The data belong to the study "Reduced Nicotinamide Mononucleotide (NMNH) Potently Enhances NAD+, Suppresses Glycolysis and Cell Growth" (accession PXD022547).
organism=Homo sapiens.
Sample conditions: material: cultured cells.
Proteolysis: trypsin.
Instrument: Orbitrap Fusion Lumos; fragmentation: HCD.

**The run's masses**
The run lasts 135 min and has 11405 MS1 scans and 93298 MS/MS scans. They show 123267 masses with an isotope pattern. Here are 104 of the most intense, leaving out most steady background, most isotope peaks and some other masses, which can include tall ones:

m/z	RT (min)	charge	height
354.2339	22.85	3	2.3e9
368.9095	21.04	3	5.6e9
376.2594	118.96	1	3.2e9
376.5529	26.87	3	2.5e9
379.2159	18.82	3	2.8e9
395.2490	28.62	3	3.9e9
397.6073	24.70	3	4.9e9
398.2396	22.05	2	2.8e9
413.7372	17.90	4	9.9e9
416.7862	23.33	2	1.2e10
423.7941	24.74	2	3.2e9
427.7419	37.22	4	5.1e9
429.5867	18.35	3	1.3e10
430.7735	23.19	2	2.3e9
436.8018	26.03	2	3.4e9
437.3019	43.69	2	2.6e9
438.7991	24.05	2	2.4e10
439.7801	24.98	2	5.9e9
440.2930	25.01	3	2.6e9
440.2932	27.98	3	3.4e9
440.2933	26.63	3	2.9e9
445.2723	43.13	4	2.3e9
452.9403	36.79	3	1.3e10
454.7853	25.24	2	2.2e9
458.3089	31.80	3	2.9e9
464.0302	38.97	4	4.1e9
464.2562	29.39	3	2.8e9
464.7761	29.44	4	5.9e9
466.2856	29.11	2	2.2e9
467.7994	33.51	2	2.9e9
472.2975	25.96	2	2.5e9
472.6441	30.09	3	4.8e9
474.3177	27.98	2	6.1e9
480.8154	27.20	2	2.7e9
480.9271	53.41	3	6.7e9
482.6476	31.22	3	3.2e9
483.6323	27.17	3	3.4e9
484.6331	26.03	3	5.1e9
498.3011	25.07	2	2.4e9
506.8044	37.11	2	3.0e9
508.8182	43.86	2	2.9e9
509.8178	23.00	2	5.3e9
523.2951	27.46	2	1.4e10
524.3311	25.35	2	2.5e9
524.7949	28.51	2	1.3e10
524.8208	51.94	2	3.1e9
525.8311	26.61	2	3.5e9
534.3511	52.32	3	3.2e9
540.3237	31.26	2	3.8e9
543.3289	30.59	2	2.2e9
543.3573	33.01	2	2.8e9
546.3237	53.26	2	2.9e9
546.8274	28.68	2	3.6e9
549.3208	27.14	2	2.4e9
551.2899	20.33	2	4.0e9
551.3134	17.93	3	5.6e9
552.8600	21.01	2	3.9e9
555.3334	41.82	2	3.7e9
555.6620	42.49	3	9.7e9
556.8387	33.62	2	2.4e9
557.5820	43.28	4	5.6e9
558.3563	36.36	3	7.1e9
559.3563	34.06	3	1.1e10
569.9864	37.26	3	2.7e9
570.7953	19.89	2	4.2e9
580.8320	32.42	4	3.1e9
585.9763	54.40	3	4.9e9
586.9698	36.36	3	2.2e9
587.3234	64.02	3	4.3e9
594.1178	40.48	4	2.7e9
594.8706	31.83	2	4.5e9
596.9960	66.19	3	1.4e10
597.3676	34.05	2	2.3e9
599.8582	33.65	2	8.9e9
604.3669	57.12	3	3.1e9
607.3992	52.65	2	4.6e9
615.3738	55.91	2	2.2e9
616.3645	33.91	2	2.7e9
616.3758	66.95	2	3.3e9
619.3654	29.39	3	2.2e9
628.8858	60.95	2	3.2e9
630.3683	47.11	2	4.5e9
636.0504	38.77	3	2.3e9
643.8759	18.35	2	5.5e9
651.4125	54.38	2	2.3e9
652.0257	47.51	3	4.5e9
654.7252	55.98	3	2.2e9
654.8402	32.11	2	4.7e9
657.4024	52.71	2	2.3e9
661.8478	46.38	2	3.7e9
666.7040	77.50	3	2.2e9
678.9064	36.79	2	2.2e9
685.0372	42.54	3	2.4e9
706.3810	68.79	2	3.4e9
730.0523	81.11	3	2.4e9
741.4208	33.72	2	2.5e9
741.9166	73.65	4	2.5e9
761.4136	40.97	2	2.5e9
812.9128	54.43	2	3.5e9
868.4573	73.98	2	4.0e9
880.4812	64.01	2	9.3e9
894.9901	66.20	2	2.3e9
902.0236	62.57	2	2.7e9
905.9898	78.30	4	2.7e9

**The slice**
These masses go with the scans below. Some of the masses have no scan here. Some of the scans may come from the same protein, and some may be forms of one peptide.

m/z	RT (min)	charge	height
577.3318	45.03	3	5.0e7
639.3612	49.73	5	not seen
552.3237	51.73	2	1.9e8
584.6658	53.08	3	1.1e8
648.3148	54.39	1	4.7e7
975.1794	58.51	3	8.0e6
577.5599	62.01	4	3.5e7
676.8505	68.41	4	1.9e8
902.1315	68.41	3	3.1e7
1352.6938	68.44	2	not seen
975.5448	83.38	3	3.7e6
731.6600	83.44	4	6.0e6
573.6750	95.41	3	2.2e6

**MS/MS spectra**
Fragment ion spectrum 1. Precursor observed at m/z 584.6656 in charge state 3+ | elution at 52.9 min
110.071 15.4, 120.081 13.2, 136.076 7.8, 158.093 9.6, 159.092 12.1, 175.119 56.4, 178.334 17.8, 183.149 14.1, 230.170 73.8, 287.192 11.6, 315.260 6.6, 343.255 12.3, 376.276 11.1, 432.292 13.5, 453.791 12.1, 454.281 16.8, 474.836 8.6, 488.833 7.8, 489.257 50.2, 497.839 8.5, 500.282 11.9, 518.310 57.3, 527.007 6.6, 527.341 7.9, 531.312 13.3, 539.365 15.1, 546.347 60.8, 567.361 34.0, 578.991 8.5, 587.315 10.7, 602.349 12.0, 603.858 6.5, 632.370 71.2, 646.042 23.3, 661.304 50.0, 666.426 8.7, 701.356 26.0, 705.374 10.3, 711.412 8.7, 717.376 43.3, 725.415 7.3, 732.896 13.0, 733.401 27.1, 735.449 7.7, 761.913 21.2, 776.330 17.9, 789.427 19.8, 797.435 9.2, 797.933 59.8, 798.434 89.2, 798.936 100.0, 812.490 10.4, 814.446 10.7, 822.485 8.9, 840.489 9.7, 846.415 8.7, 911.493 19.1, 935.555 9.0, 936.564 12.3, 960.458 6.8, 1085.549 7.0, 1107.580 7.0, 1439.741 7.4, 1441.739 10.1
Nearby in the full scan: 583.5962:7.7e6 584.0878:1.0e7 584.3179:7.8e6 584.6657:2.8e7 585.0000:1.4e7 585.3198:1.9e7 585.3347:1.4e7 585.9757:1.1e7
Assignment: [TMT6plex]-GPFADENFK[TMT6plex]LR (confidence 99%)
Source protein: Peptidyl-prolyl cis-trans isomerase H (PPIH, O43447)
Fragment assignments: 120.081 = Imm-F, 158.093 = y1-NH3, 175.119 = y1, 230.170 = whole tag, 287.192 = b1, 453.791 = y5(2+), 518.310 = y6(2+), 531.312 = b3, 578.991 = precursor-NH3(3+), 602.349 = b4, 717.376 = b5, 732.896 = b9(2+), 733.401 = y10(2+), 846.415 = b6, 960.458 = b7

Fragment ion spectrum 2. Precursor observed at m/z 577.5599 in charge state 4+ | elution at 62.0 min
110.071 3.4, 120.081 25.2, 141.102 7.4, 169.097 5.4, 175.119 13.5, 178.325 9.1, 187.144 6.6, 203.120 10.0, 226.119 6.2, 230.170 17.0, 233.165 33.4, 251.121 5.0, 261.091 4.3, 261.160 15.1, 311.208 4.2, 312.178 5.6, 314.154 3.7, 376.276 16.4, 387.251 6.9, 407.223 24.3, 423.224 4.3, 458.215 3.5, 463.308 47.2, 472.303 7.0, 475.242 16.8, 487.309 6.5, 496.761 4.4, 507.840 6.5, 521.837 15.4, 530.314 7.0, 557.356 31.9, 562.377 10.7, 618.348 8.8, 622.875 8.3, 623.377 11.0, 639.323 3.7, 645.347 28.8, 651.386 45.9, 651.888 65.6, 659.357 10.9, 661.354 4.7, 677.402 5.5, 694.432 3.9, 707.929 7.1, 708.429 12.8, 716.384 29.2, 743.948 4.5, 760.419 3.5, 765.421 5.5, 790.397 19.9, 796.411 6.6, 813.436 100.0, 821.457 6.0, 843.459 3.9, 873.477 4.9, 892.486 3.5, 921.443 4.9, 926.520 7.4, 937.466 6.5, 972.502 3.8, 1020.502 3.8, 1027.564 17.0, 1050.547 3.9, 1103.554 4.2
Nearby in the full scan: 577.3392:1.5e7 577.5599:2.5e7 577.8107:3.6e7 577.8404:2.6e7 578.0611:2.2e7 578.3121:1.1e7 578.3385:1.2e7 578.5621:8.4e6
Assignment: IFMEK[TMT6plex]GDMVTLPAGIYHR (confidence 99%)
Source protein: Acireductone dioxygenase (ADI1, Q9BV57)
Fragment assignments: 110.071 = Imm-H, 120.081 = Imm-F, 175.119 = y1, 226.119 = int(PAG), 230.170 = whole tag, 233.165 = a2, 261.160 = b2, 312.178 = y2, 407.223 = y7(2+), 458.215 = y3-NH3, 475.242 = y3, 530.314 = int(K[TMT6plex]GD), 618.348 = int(MEK[TMT6plex]), 639.323 = int(PAGIYH), 645.347 = y5, 659.357 = int(EK[TMT6plex]GD), 661.354 = int(K[TMT6plex]GDM), 716.384 = y6, 765.421 = int(FMEK[TMT6plex]), 813.436 = y7, 926.520 = y8, 1027.564 = y9, 1050.547 = b7

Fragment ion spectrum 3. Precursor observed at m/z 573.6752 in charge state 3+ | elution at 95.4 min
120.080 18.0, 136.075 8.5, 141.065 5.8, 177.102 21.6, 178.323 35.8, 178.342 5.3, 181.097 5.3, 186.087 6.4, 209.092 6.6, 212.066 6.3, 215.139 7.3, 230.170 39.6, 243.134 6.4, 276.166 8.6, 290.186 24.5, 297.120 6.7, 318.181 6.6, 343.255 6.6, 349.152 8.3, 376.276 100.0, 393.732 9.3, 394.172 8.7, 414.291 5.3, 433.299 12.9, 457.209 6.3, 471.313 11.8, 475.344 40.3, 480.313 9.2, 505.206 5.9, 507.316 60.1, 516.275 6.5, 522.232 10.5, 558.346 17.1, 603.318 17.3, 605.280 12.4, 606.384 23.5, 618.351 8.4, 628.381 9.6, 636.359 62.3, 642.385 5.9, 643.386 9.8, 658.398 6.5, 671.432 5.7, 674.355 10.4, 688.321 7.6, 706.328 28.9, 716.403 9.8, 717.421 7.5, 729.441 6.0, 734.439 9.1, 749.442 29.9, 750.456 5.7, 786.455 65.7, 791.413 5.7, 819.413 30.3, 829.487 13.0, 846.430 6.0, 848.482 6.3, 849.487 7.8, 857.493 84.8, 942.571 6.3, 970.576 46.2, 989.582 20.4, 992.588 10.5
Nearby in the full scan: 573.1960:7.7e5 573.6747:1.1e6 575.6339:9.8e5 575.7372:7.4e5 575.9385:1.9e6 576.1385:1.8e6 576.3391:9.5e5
Assignment: [TMT6plex]-LQSLDALLEMK[TMT6plex] (confidence 99%)
Source protein: Formin-like protein 1 (FMNL1, O95466)
Fragment assignments: 215.139 = int(LE-CO), 230.170 = whole tag, 243.134 = int(LE), 343.255 = b1, 376.276 = y1, 471.313 = b2, 507.316 = y2, 558.346 = b3, 618.351 = y3-H2O, 636.359 = y3, 671.432 = b4, 749.442 = y4, 786.455 = b5, 857.493 = b6, 970.576 = b7

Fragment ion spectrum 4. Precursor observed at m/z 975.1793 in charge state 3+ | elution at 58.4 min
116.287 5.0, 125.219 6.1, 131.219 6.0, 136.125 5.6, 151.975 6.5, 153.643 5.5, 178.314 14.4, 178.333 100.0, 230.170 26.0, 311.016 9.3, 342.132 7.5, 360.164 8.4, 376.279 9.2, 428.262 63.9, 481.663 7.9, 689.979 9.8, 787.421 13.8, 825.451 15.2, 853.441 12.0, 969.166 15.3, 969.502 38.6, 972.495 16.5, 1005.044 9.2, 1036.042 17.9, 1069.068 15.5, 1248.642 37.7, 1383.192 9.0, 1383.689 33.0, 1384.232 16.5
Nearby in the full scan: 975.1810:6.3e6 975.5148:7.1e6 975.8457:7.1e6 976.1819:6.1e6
Assignment: RTEGVGPGVPGEVEMVK[TMT6plex]GQPFDVGPR (confidence 60%)
Source protein: Mitogen-activated protein kinase 3 (MAPK3, P27361), if the peptide is right
Fragment assignments: 230.170 = whole tag, 428.262 = y4, 787.421 = y7, 853.441 = b9, 969.166 = precursor-H2O(3+), 969.502 = precursor-NH3(3+), 972.495 = y9, 1005.044 = b18(2+), 1036.042 = y17(2+), 1069.068 = b19(2+), 1248.642 = b22(2+), 1384.232 = y25(2+)

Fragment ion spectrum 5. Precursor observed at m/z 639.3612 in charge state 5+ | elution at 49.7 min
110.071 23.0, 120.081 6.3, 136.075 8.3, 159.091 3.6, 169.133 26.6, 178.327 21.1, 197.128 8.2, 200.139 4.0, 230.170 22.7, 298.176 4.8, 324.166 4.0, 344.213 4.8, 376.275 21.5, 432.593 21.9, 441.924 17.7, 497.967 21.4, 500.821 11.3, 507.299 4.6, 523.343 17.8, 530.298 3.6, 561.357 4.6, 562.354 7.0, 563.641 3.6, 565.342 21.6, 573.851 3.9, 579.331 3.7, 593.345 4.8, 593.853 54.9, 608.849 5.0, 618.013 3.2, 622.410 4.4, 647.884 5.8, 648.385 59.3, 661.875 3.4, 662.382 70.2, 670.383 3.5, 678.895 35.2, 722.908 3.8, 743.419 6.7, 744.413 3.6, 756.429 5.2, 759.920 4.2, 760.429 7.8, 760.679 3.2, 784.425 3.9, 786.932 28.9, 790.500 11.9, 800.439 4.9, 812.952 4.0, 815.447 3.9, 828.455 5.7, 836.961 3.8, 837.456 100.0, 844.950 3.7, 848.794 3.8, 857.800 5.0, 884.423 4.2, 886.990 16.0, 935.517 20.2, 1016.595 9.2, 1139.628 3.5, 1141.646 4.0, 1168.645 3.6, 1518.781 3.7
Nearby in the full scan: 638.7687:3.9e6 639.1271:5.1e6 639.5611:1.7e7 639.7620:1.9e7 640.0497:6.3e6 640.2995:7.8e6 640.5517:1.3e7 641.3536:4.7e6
Assignment: [TMT6plex]-NWLK[TMT6plex]EGHPVTSEPSRPEPAVFK[TMT6plex] (confidence 99%)
Source protein: Thiosulfate sulfurtransferase (TST, Q16762)
Fragment assignments: 110.071 = Imm-H, 120.081 = Imm-F, 159.091 = Imm-W, 169.133 = int(PV-CO), 197.128 = int(PV), 230.170 = whole tag, 298.176 = int(PVT), 344.213 = b1, 376.275 = y1, 441.924 = b7(3+), 500.821 = b4(2+), 507.299 = b9(3+), 523.343 = y2, 565.342 = b5(2+), 593.853 = b6(2+), 622.410 = y3, 662.382 = b7(2+), 670.383 = y10-NH3(2+), 678.895 = y10(2+), 743.419 = y11(2+), 786.932 = y12(2+), 790.500 = y5, 828.455 = y13-H2O(2+), 837.456 = y13(2+), 857.800 = b19(3+), 886.990 = y14(2+), 935.517 = y15(2+), 1016.595 = y7

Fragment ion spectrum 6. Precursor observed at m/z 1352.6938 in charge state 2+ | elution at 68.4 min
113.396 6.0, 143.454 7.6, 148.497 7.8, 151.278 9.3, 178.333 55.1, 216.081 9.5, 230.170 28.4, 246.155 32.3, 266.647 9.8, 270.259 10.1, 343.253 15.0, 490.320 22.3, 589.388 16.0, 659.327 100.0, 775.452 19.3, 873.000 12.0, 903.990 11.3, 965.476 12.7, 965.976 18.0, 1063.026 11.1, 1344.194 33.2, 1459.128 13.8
Assignment: [TMT6plex]-LFVGEPVWTAYNRPADHFEAR (confidence 90%)
Source protein: Acireductone dioxygenase (ADI1, Q9BV57)
Fragment assignments: 230.170 = whole tag, 246.155 = y2, 343.253 = b1, 490.320 = b2, 589.388 = b3, 659.327 = y5, 775.452 = b5, 965.476 = y16(2+), 965.976 = y16(2+) isotope, 1344.194 = precursor-NH3(2+)

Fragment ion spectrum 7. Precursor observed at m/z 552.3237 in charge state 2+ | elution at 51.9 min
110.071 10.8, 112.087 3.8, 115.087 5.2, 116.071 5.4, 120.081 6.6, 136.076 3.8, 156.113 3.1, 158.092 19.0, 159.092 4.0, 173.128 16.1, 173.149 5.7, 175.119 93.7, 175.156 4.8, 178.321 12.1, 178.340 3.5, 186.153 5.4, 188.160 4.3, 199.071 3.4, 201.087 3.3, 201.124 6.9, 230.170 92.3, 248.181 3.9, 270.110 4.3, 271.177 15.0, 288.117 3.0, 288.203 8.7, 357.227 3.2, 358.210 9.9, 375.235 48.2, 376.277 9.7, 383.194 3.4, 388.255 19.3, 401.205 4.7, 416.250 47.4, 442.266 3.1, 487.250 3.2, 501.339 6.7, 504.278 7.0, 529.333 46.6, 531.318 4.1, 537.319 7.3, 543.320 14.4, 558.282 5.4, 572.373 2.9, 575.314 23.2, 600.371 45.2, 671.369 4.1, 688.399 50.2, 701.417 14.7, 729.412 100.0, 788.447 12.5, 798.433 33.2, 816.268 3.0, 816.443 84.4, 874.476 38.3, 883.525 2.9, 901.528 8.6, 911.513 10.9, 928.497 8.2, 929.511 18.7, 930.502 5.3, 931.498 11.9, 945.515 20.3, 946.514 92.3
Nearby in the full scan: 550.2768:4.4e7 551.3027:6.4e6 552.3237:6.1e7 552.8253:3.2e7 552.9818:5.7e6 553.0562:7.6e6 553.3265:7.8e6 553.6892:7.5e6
Assignment: [TMT6plex]-WLAESIR (confidence 90%) / [TMT6plex]-WLAESLR (confidence 5%)
The sequence fits with Ile and with Leu.
Source protein: Thiosulfate sulfurtransferase (TST, Q16762) (or a close relative)
Fragment assignments, assuming the first: 112.087 = Imm-R-NH3, 158.092 = y1-NH3, 159.092 = Imm-W, 173.128 = int(SI-CO), 175.119 = y1, 201.087 = int(AE), 201.124 = int(SI), 230.170 = whole tag, 270.110 = int(AES-H2O), 271.177 = y2-NH3, 288.117 = int(AES), 288.203 = y2, 357.227 = y3-H2O, 358.210 = y3-NH3, 375.235 = y3, 388.255 = a1, 401.205 = int(LAES), 416.250 = b1, 487.250 = y4-NH3, 501.339 = a2, 504.278 = y4, 529.333 = b2, 543.320 = precursor-H2O(2+), 572.373 = a3, 575.314 = y5, 600.371 = b3, 671.369 = y6-NH3, 688.399 = y6, 701.417 = a4, 729.412 = b4, 788.447 = a5, 798.433 = b5-H2O, 816.443 = b5, 911.513 = b6-H2O

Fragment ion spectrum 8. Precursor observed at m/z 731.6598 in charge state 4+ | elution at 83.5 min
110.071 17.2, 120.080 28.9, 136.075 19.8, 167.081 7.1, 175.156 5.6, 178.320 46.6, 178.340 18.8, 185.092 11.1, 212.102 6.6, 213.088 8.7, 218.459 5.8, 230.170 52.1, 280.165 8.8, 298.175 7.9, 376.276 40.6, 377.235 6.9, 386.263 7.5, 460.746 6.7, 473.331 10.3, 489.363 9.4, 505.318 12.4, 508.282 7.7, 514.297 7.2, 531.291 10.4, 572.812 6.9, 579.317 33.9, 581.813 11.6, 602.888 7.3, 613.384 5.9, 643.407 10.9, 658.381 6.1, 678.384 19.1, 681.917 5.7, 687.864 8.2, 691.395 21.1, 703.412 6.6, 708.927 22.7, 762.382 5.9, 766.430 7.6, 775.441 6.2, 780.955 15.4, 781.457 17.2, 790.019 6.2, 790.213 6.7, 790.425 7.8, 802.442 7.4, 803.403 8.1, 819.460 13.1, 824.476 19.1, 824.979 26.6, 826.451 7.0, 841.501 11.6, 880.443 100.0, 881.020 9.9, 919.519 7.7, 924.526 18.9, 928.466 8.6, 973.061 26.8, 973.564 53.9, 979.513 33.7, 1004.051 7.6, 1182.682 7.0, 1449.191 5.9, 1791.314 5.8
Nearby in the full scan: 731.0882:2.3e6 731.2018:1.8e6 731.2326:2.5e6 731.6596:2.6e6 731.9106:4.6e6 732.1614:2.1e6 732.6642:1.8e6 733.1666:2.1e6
Assignment: [TMT6plex]-FMAVSDVPSLSVGK[TMT6plex]EVQWEK[TMT6plex] (confidence 99%)
Source protein: Focadhesin (FOCAD, Q5VW36)
Fragment assignments: 120.080 = Imm-F, 167.081 = int(PS-H2O), 185.092 = int(PS), 230.170 = whole tag, 280.165 = int(PSL-H2O), 298.175 = int(PSL), 376.276 = y1, 377.235 = b1, 505.318 = y2, 508.282 = b2, 579.317 = b3, 678.384 = b4, 691.395 = y3, 780.955 = y9(2+), 781.457 = y9(2+) isotope, 819.460 = y4, 824.476 = y10(2+), 824.979 = y10(2+) isotope, 880.443 = b6, 881.020 = y11(2+), 973.061 = y13(2+), 973.564 = y13(2+) isotope, 979.513 = b7

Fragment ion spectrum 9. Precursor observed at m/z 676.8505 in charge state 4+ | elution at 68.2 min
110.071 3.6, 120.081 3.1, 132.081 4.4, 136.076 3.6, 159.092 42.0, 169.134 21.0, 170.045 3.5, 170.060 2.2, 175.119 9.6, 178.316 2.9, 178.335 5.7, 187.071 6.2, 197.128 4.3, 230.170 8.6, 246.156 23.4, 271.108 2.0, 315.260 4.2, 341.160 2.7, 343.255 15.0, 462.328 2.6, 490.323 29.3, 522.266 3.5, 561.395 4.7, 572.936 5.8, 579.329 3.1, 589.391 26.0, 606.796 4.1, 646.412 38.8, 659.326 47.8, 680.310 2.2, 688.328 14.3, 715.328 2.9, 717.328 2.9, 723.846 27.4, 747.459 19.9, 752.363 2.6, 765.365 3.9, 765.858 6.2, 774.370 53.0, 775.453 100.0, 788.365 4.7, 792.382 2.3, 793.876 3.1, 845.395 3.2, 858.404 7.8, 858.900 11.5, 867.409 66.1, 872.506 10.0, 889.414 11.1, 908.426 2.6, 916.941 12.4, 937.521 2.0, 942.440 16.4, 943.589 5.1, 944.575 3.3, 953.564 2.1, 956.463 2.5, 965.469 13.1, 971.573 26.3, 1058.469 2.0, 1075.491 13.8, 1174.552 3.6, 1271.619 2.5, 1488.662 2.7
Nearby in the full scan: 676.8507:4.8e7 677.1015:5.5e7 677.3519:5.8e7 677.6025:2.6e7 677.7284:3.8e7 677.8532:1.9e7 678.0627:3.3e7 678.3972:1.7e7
The same neutral mass as scan 6, at another charge and at about the same time. Shared peaks include that scan's b1, b2, b3, b5, y2, y5 and y16(2+).
Assignment: [TMT6plex]-LFVGEPVWTAYNRPADHFEAR (confidence 99%)
Source protein: Acireductone dioxygenase (ADI1, Q9BV57)
Fragment assignments: 110.071 = Imm-H, 120.081 = Imm-F, 136.076 = Imm-Y, 159.092 = Imm-W, 169.134 = int(PV-CO), 175.119 = y1, 187.071 = int(GE), 197.128 = int(PV), 230.170 = whole tag, 246.156 = y2, 315.260 = a1, 343.255 = b1, 462.328 = a2, 490.323 = b2, 522.266 = y4, 561.395 = a3, 589.391 = b3, 606.796 = y10(2+), 646.412 = b4, 659.326 = y5, 688.328 = y11(2+), 715.328 = y12-NH3(2+), 723.846 = y12(2+), 747.459 = a5, 765.365 = y13-H2O(2+), 765.858 = y13-NH3(2+), 774.370 = y13(2+), 775.453 = b5, 845.395 = y7, 858.404 = y14-H2O(2+), 858.900 = y14-NH3(2+), 867.409 = y14(2+), 872.506 = b6, 908.426 = y15-NH3(2+), 916.941 = y15(2+), 942.440 = y8, 953.564 = b7-H2O, 956.463 = y16-H2O(2+), 965.469 = y16(2+), 971.573 = b7

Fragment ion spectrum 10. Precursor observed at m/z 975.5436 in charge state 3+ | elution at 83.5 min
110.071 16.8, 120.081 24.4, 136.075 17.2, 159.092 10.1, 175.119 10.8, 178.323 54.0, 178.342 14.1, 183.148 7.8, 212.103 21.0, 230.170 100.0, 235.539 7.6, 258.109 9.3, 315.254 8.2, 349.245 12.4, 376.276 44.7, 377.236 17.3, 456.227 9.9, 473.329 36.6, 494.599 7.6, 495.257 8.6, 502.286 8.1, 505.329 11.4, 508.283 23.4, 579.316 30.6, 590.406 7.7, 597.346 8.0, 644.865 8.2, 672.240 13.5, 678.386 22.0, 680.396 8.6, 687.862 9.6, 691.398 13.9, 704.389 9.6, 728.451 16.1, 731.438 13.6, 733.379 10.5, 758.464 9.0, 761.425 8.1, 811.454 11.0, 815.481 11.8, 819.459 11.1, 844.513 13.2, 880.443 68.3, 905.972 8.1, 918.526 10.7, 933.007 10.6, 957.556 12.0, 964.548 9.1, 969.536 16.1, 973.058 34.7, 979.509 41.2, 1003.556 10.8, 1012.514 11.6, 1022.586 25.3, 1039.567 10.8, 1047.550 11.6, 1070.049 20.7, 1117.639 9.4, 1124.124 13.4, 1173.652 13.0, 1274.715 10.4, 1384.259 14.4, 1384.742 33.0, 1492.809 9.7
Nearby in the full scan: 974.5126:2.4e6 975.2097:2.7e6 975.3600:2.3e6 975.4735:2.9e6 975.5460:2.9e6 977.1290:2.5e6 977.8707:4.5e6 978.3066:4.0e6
Assignment: [TMT6plex]-FMAVSDVPSLSVGK[TMT6plex]EVQWEK[TMT6plex] isolated at M+1 (confidence 99%)
Source protein: Focadhesin (FOCAD, Q5VW36)
Fragment assignments: 120.081 = Imm-F, 159.092 = Imm-W, 230.170 = whole tag, 349.245 = a1, 376.276 = y1, 377.236 = b1, 508.283 = b2, 579.316 = b3, 678.386 = b4, 691.398 = y3, 731.438 = y8(2+), 815.481 = y10-H2O(2+), 819.459 = y4, 880.443 = b6, 918.526 = y5, 964.548 = y13-NH3(2+), 969.536 = precursor-NH3(3+), 973.058 = y13(2+), 979.509 = b7, 1003.556 = b15(2+), 1022.586 = y14(2+), 1047.550 = y6

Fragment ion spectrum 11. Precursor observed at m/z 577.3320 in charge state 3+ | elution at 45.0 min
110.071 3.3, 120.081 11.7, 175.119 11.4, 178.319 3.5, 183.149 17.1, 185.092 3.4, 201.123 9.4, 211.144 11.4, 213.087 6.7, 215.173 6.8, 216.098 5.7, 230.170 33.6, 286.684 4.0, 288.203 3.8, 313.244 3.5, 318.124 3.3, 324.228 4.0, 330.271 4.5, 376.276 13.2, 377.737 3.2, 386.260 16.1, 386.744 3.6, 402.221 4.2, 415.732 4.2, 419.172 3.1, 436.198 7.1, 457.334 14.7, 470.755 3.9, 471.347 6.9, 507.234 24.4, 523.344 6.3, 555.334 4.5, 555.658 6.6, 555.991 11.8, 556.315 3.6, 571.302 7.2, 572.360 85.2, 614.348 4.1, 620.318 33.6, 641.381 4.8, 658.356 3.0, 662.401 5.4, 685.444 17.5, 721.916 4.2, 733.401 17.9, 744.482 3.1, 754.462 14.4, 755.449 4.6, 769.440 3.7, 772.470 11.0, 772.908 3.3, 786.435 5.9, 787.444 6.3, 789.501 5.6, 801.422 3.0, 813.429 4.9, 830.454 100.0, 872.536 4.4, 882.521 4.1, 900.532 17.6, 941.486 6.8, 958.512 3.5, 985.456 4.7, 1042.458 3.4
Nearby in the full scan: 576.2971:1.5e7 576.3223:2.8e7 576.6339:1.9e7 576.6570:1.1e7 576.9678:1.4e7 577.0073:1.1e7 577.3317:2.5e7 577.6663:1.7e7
Assignment: K[TMT6plex]VDLSQPLIATC[Carbamidomethyl]R (confidence 80%) / [TMT6plex]-KVDLSQPLIATC[Carbamidomethyl]R (confidence 20%)
The site of the modification is ambiguous.
Source protein: Thiosulfate sulfurtransferase (TST, Q16762)
Fragment assignments, assuming the first: 175.119 = y1, 183.149 = int(PL-CO), 201.123 = int(LS), 211.144 = int(PL), 216.098 = int(SQ), 230.170 = whole tag, 286.684 = b3(2+), 318.124 = y2-NH3, 324.228 = int(PLI), 330.271 = a1, 377.737 = b5-H2O(2+), 386.744 = b5(2+), 415.732 = y7(2+), 419.172 = y3-NH3, 436.198 = y3, 457.334 = b2, 470.755 = y8-H2O(2+), 507.234 = y4, 555.334 = b3-NH3, 571.302 = y10-NH3(2+), 572.360 = b3, 620.318 = y5, 685.444 = b4, 733.401 = y6, 744.482 = a5, 754.462 = b5-H2O, 755.449 = b5-NH3, 769.440 = b12-H2O(2+), 772.470 = b5, 813.429 = y7-NH3, 830.454 = y7, 872.536 = a6, 882.521 = b6-H2O, 900.532 = b6, 941.486 = y8-NH3, 958.512 = y8

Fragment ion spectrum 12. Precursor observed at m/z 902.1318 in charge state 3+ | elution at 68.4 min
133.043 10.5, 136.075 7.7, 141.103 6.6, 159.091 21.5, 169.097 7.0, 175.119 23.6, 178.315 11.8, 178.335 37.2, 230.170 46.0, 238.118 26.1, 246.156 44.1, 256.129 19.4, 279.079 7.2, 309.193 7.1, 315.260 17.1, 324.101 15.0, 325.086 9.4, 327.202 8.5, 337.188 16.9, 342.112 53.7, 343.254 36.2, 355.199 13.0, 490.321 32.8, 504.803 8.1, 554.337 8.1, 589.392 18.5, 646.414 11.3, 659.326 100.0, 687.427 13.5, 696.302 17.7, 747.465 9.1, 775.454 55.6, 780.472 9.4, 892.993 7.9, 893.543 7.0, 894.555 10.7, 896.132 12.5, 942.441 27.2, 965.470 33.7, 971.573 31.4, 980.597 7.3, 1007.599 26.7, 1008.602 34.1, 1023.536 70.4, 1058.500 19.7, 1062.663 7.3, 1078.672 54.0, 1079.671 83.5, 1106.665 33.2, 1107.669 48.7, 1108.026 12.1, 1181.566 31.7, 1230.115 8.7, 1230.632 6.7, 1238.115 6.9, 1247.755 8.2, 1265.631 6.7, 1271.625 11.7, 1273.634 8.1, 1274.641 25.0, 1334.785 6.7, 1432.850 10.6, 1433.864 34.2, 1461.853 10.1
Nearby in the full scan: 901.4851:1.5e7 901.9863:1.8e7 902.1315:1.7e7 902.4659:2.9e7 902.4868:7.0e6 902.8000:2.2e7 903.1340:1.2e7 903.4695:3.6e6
The same neutral mass as scan 6, in a different charge state and at about the same time. Recurring here: scan 6's b1, b2, b3, b5, y2, y5 and y16(2+).
Assignment: [TMT6plex]-LFVGEPVWTAYNRPADHFEAR (confidence 99%)
Source protein: Acireductone dioxygenase (ADI1, Q9BV57)
Fragment assignments: 136.075 = Imm-Y, 141.103 = int(PA-CO), 159.091 = Imm-W, 169.097 = int(PA), 175.119 = y1, 230.170 = whole tag, 246.156 = y2, 315.260 = a1, 343.254 = b1, 490.321 = b2, 589.392 = b3, 646.414 = b4, 659.326 = y5, 747.465 = a5, 775.454 = b5, 896.132 = precursor-H2O(3+), 942.441 = y8, 965.470 = y16(2+), 971.573 = b7, 1023.536 = b16(2+), 1058.500 = y18(2+), 1108.026 = y19(2+), 1181.566 = y20(2+), 1230.115 = b19(2+), 1265.631 = b20(2+)

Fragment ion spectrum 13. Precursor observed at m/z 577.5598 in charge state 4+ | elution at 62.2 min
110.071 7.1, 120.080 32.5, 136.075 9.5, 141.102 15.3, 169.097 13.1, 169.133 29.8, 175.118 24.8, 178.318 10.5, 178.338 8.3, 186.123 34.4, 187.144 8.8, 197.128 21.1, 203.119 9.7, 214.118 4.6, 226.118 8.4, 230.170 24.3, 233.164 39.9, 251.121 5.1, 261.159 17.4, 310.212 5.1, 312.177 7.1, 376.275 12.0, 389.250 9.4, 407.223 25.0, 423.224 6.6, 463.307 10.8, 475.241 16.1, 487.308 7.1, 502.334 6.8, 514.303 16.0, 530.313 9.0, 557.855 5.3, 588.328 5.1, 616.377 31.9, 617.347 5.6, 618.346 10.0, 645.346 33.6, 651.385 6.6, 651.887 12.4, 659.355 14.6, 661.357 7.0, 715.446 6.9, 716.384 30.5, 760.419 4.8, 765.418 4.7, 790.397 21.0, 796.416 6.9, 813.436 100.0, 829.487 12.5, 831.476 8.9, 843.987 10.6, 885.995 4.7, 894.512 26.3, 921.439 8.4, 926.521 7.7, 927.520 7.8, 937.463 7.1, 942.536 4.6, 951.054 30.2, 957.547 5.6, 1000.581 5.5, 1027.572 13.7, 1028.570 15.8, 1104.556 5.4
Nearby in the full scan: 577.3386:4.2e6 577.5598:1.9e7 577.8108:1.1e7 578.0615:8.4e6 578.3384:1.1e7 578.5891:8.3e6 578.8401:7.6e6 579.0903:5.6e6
The same precursor as scan 2 and at about the same time. The peaks in common include scan 2's y2, y3, y5, y6, y7, y7(2+), y8 and y9.
Assignment: IFMEK[TMT6plex]GDMVTLPAGIYHR (confidence 99%)
Source protein: Acireductone dioxygenase (ADI1, Q9BV57)
Fragment assignments: 110.071 = Imm-H, 120.080 = Imm-F, 136.075 = Imm-Y, 141.102 = int(PA-CO), 169.097 = int(PA), 175.118 = y1, 226.118 = int(PAG), 230.170 = whole tag, 233.164 = a2, 261.159 = b2, 312.177 = y2, 407.223 = y7(2+), 475.241 = y3, 487.308 = int(EK[TMT6plex]), 530.313 = int(K[TMT6plex]GD), 588.328 = y4, 618.346 = int(MEK[TMT6plex]), 645.346 = y5, 659.355 = int(EK[TMT6plex]GD), 661.357 = int(K[TMT6plex]GDM), 716.384 = y6, 765.418 = int(FMEK[TMT6plex]), 796.416 = b12(2+), 813.436 = y7, 926.521 = y8, 927.520 = y8 isotope, 1027.572 = y9, 1028.570 = y9 isotope

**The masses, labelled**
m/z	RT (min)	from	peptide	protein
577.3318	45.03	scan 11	K[TMT6plex]VDLSQPLIATC[Carbamidomethyl]R (site uncertain)	TST
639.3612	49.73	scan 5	[TMT6plex]-NWLK[TMT6plex]EGHPVTSEPSRPEPAVFK[TMT6plex]	TST
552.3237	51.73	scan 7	[TMT6plex]-WLAESIR	TST (or a close relative)
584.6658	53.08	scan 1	[TMT6plex]-GPFADENFK[TMT6plex]LR	PPIH
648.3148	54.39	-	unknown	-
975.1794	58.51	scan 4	RTEGVGPGVPGEVEMVK[TMT6plex]GQPFDVGPR (uncertain)	MAPK3, if the peptide is right
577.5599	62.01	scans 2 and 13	IFMEK[TMT6plex]GDMVTLPAGIYHR	ADI1
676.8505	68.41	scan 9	[TMT6plex]-LFVGEPVWTAYNRPADHFEAR	ADI1
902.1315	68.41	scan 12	[TMT6plex]-LFVGEPVWTAYNRPADHFEAR	ADI1
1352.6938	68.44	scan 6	[TMT6plex]-LFVGEPVWTAYNRPADHFEAR	ADI1
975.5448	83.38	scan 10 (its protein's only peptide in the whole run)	[TMT6plex]-FMAVSDVPSLSVGK[TMT6plex]EVQWEK[TMT6plex] isolated at M+1	FOCAD (rests on one peptide)
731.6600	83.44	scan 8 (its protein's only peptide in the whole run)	[TMT6plex]-FMAVSDVPSLSVGK[TMT6plex]EVQWEK[TMT6plex]	FOCAD (rests on one peptide)
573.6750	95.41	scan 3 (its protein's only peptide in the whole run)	[TMT6plex]-LQSLDALLEMK[TMT6plex]	FMNL1 (rests on one peptide)

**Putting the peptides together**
- Scans 2, 6, 9, 12 and 13: 2 peptides of Acireductone dioxygenase (ADI1, Q9BV57). These scans cover residues 117-134 and 148-168 of its 179 residues.
- Scans 5, 7 and 11: 3 peptides of Thiosulfate sulfurtransferase (TST, Q16762). These scans cover residues 15-21, 133-154 and 237-249 of its 297 residues. 1 of the peptides could also come from a close relative.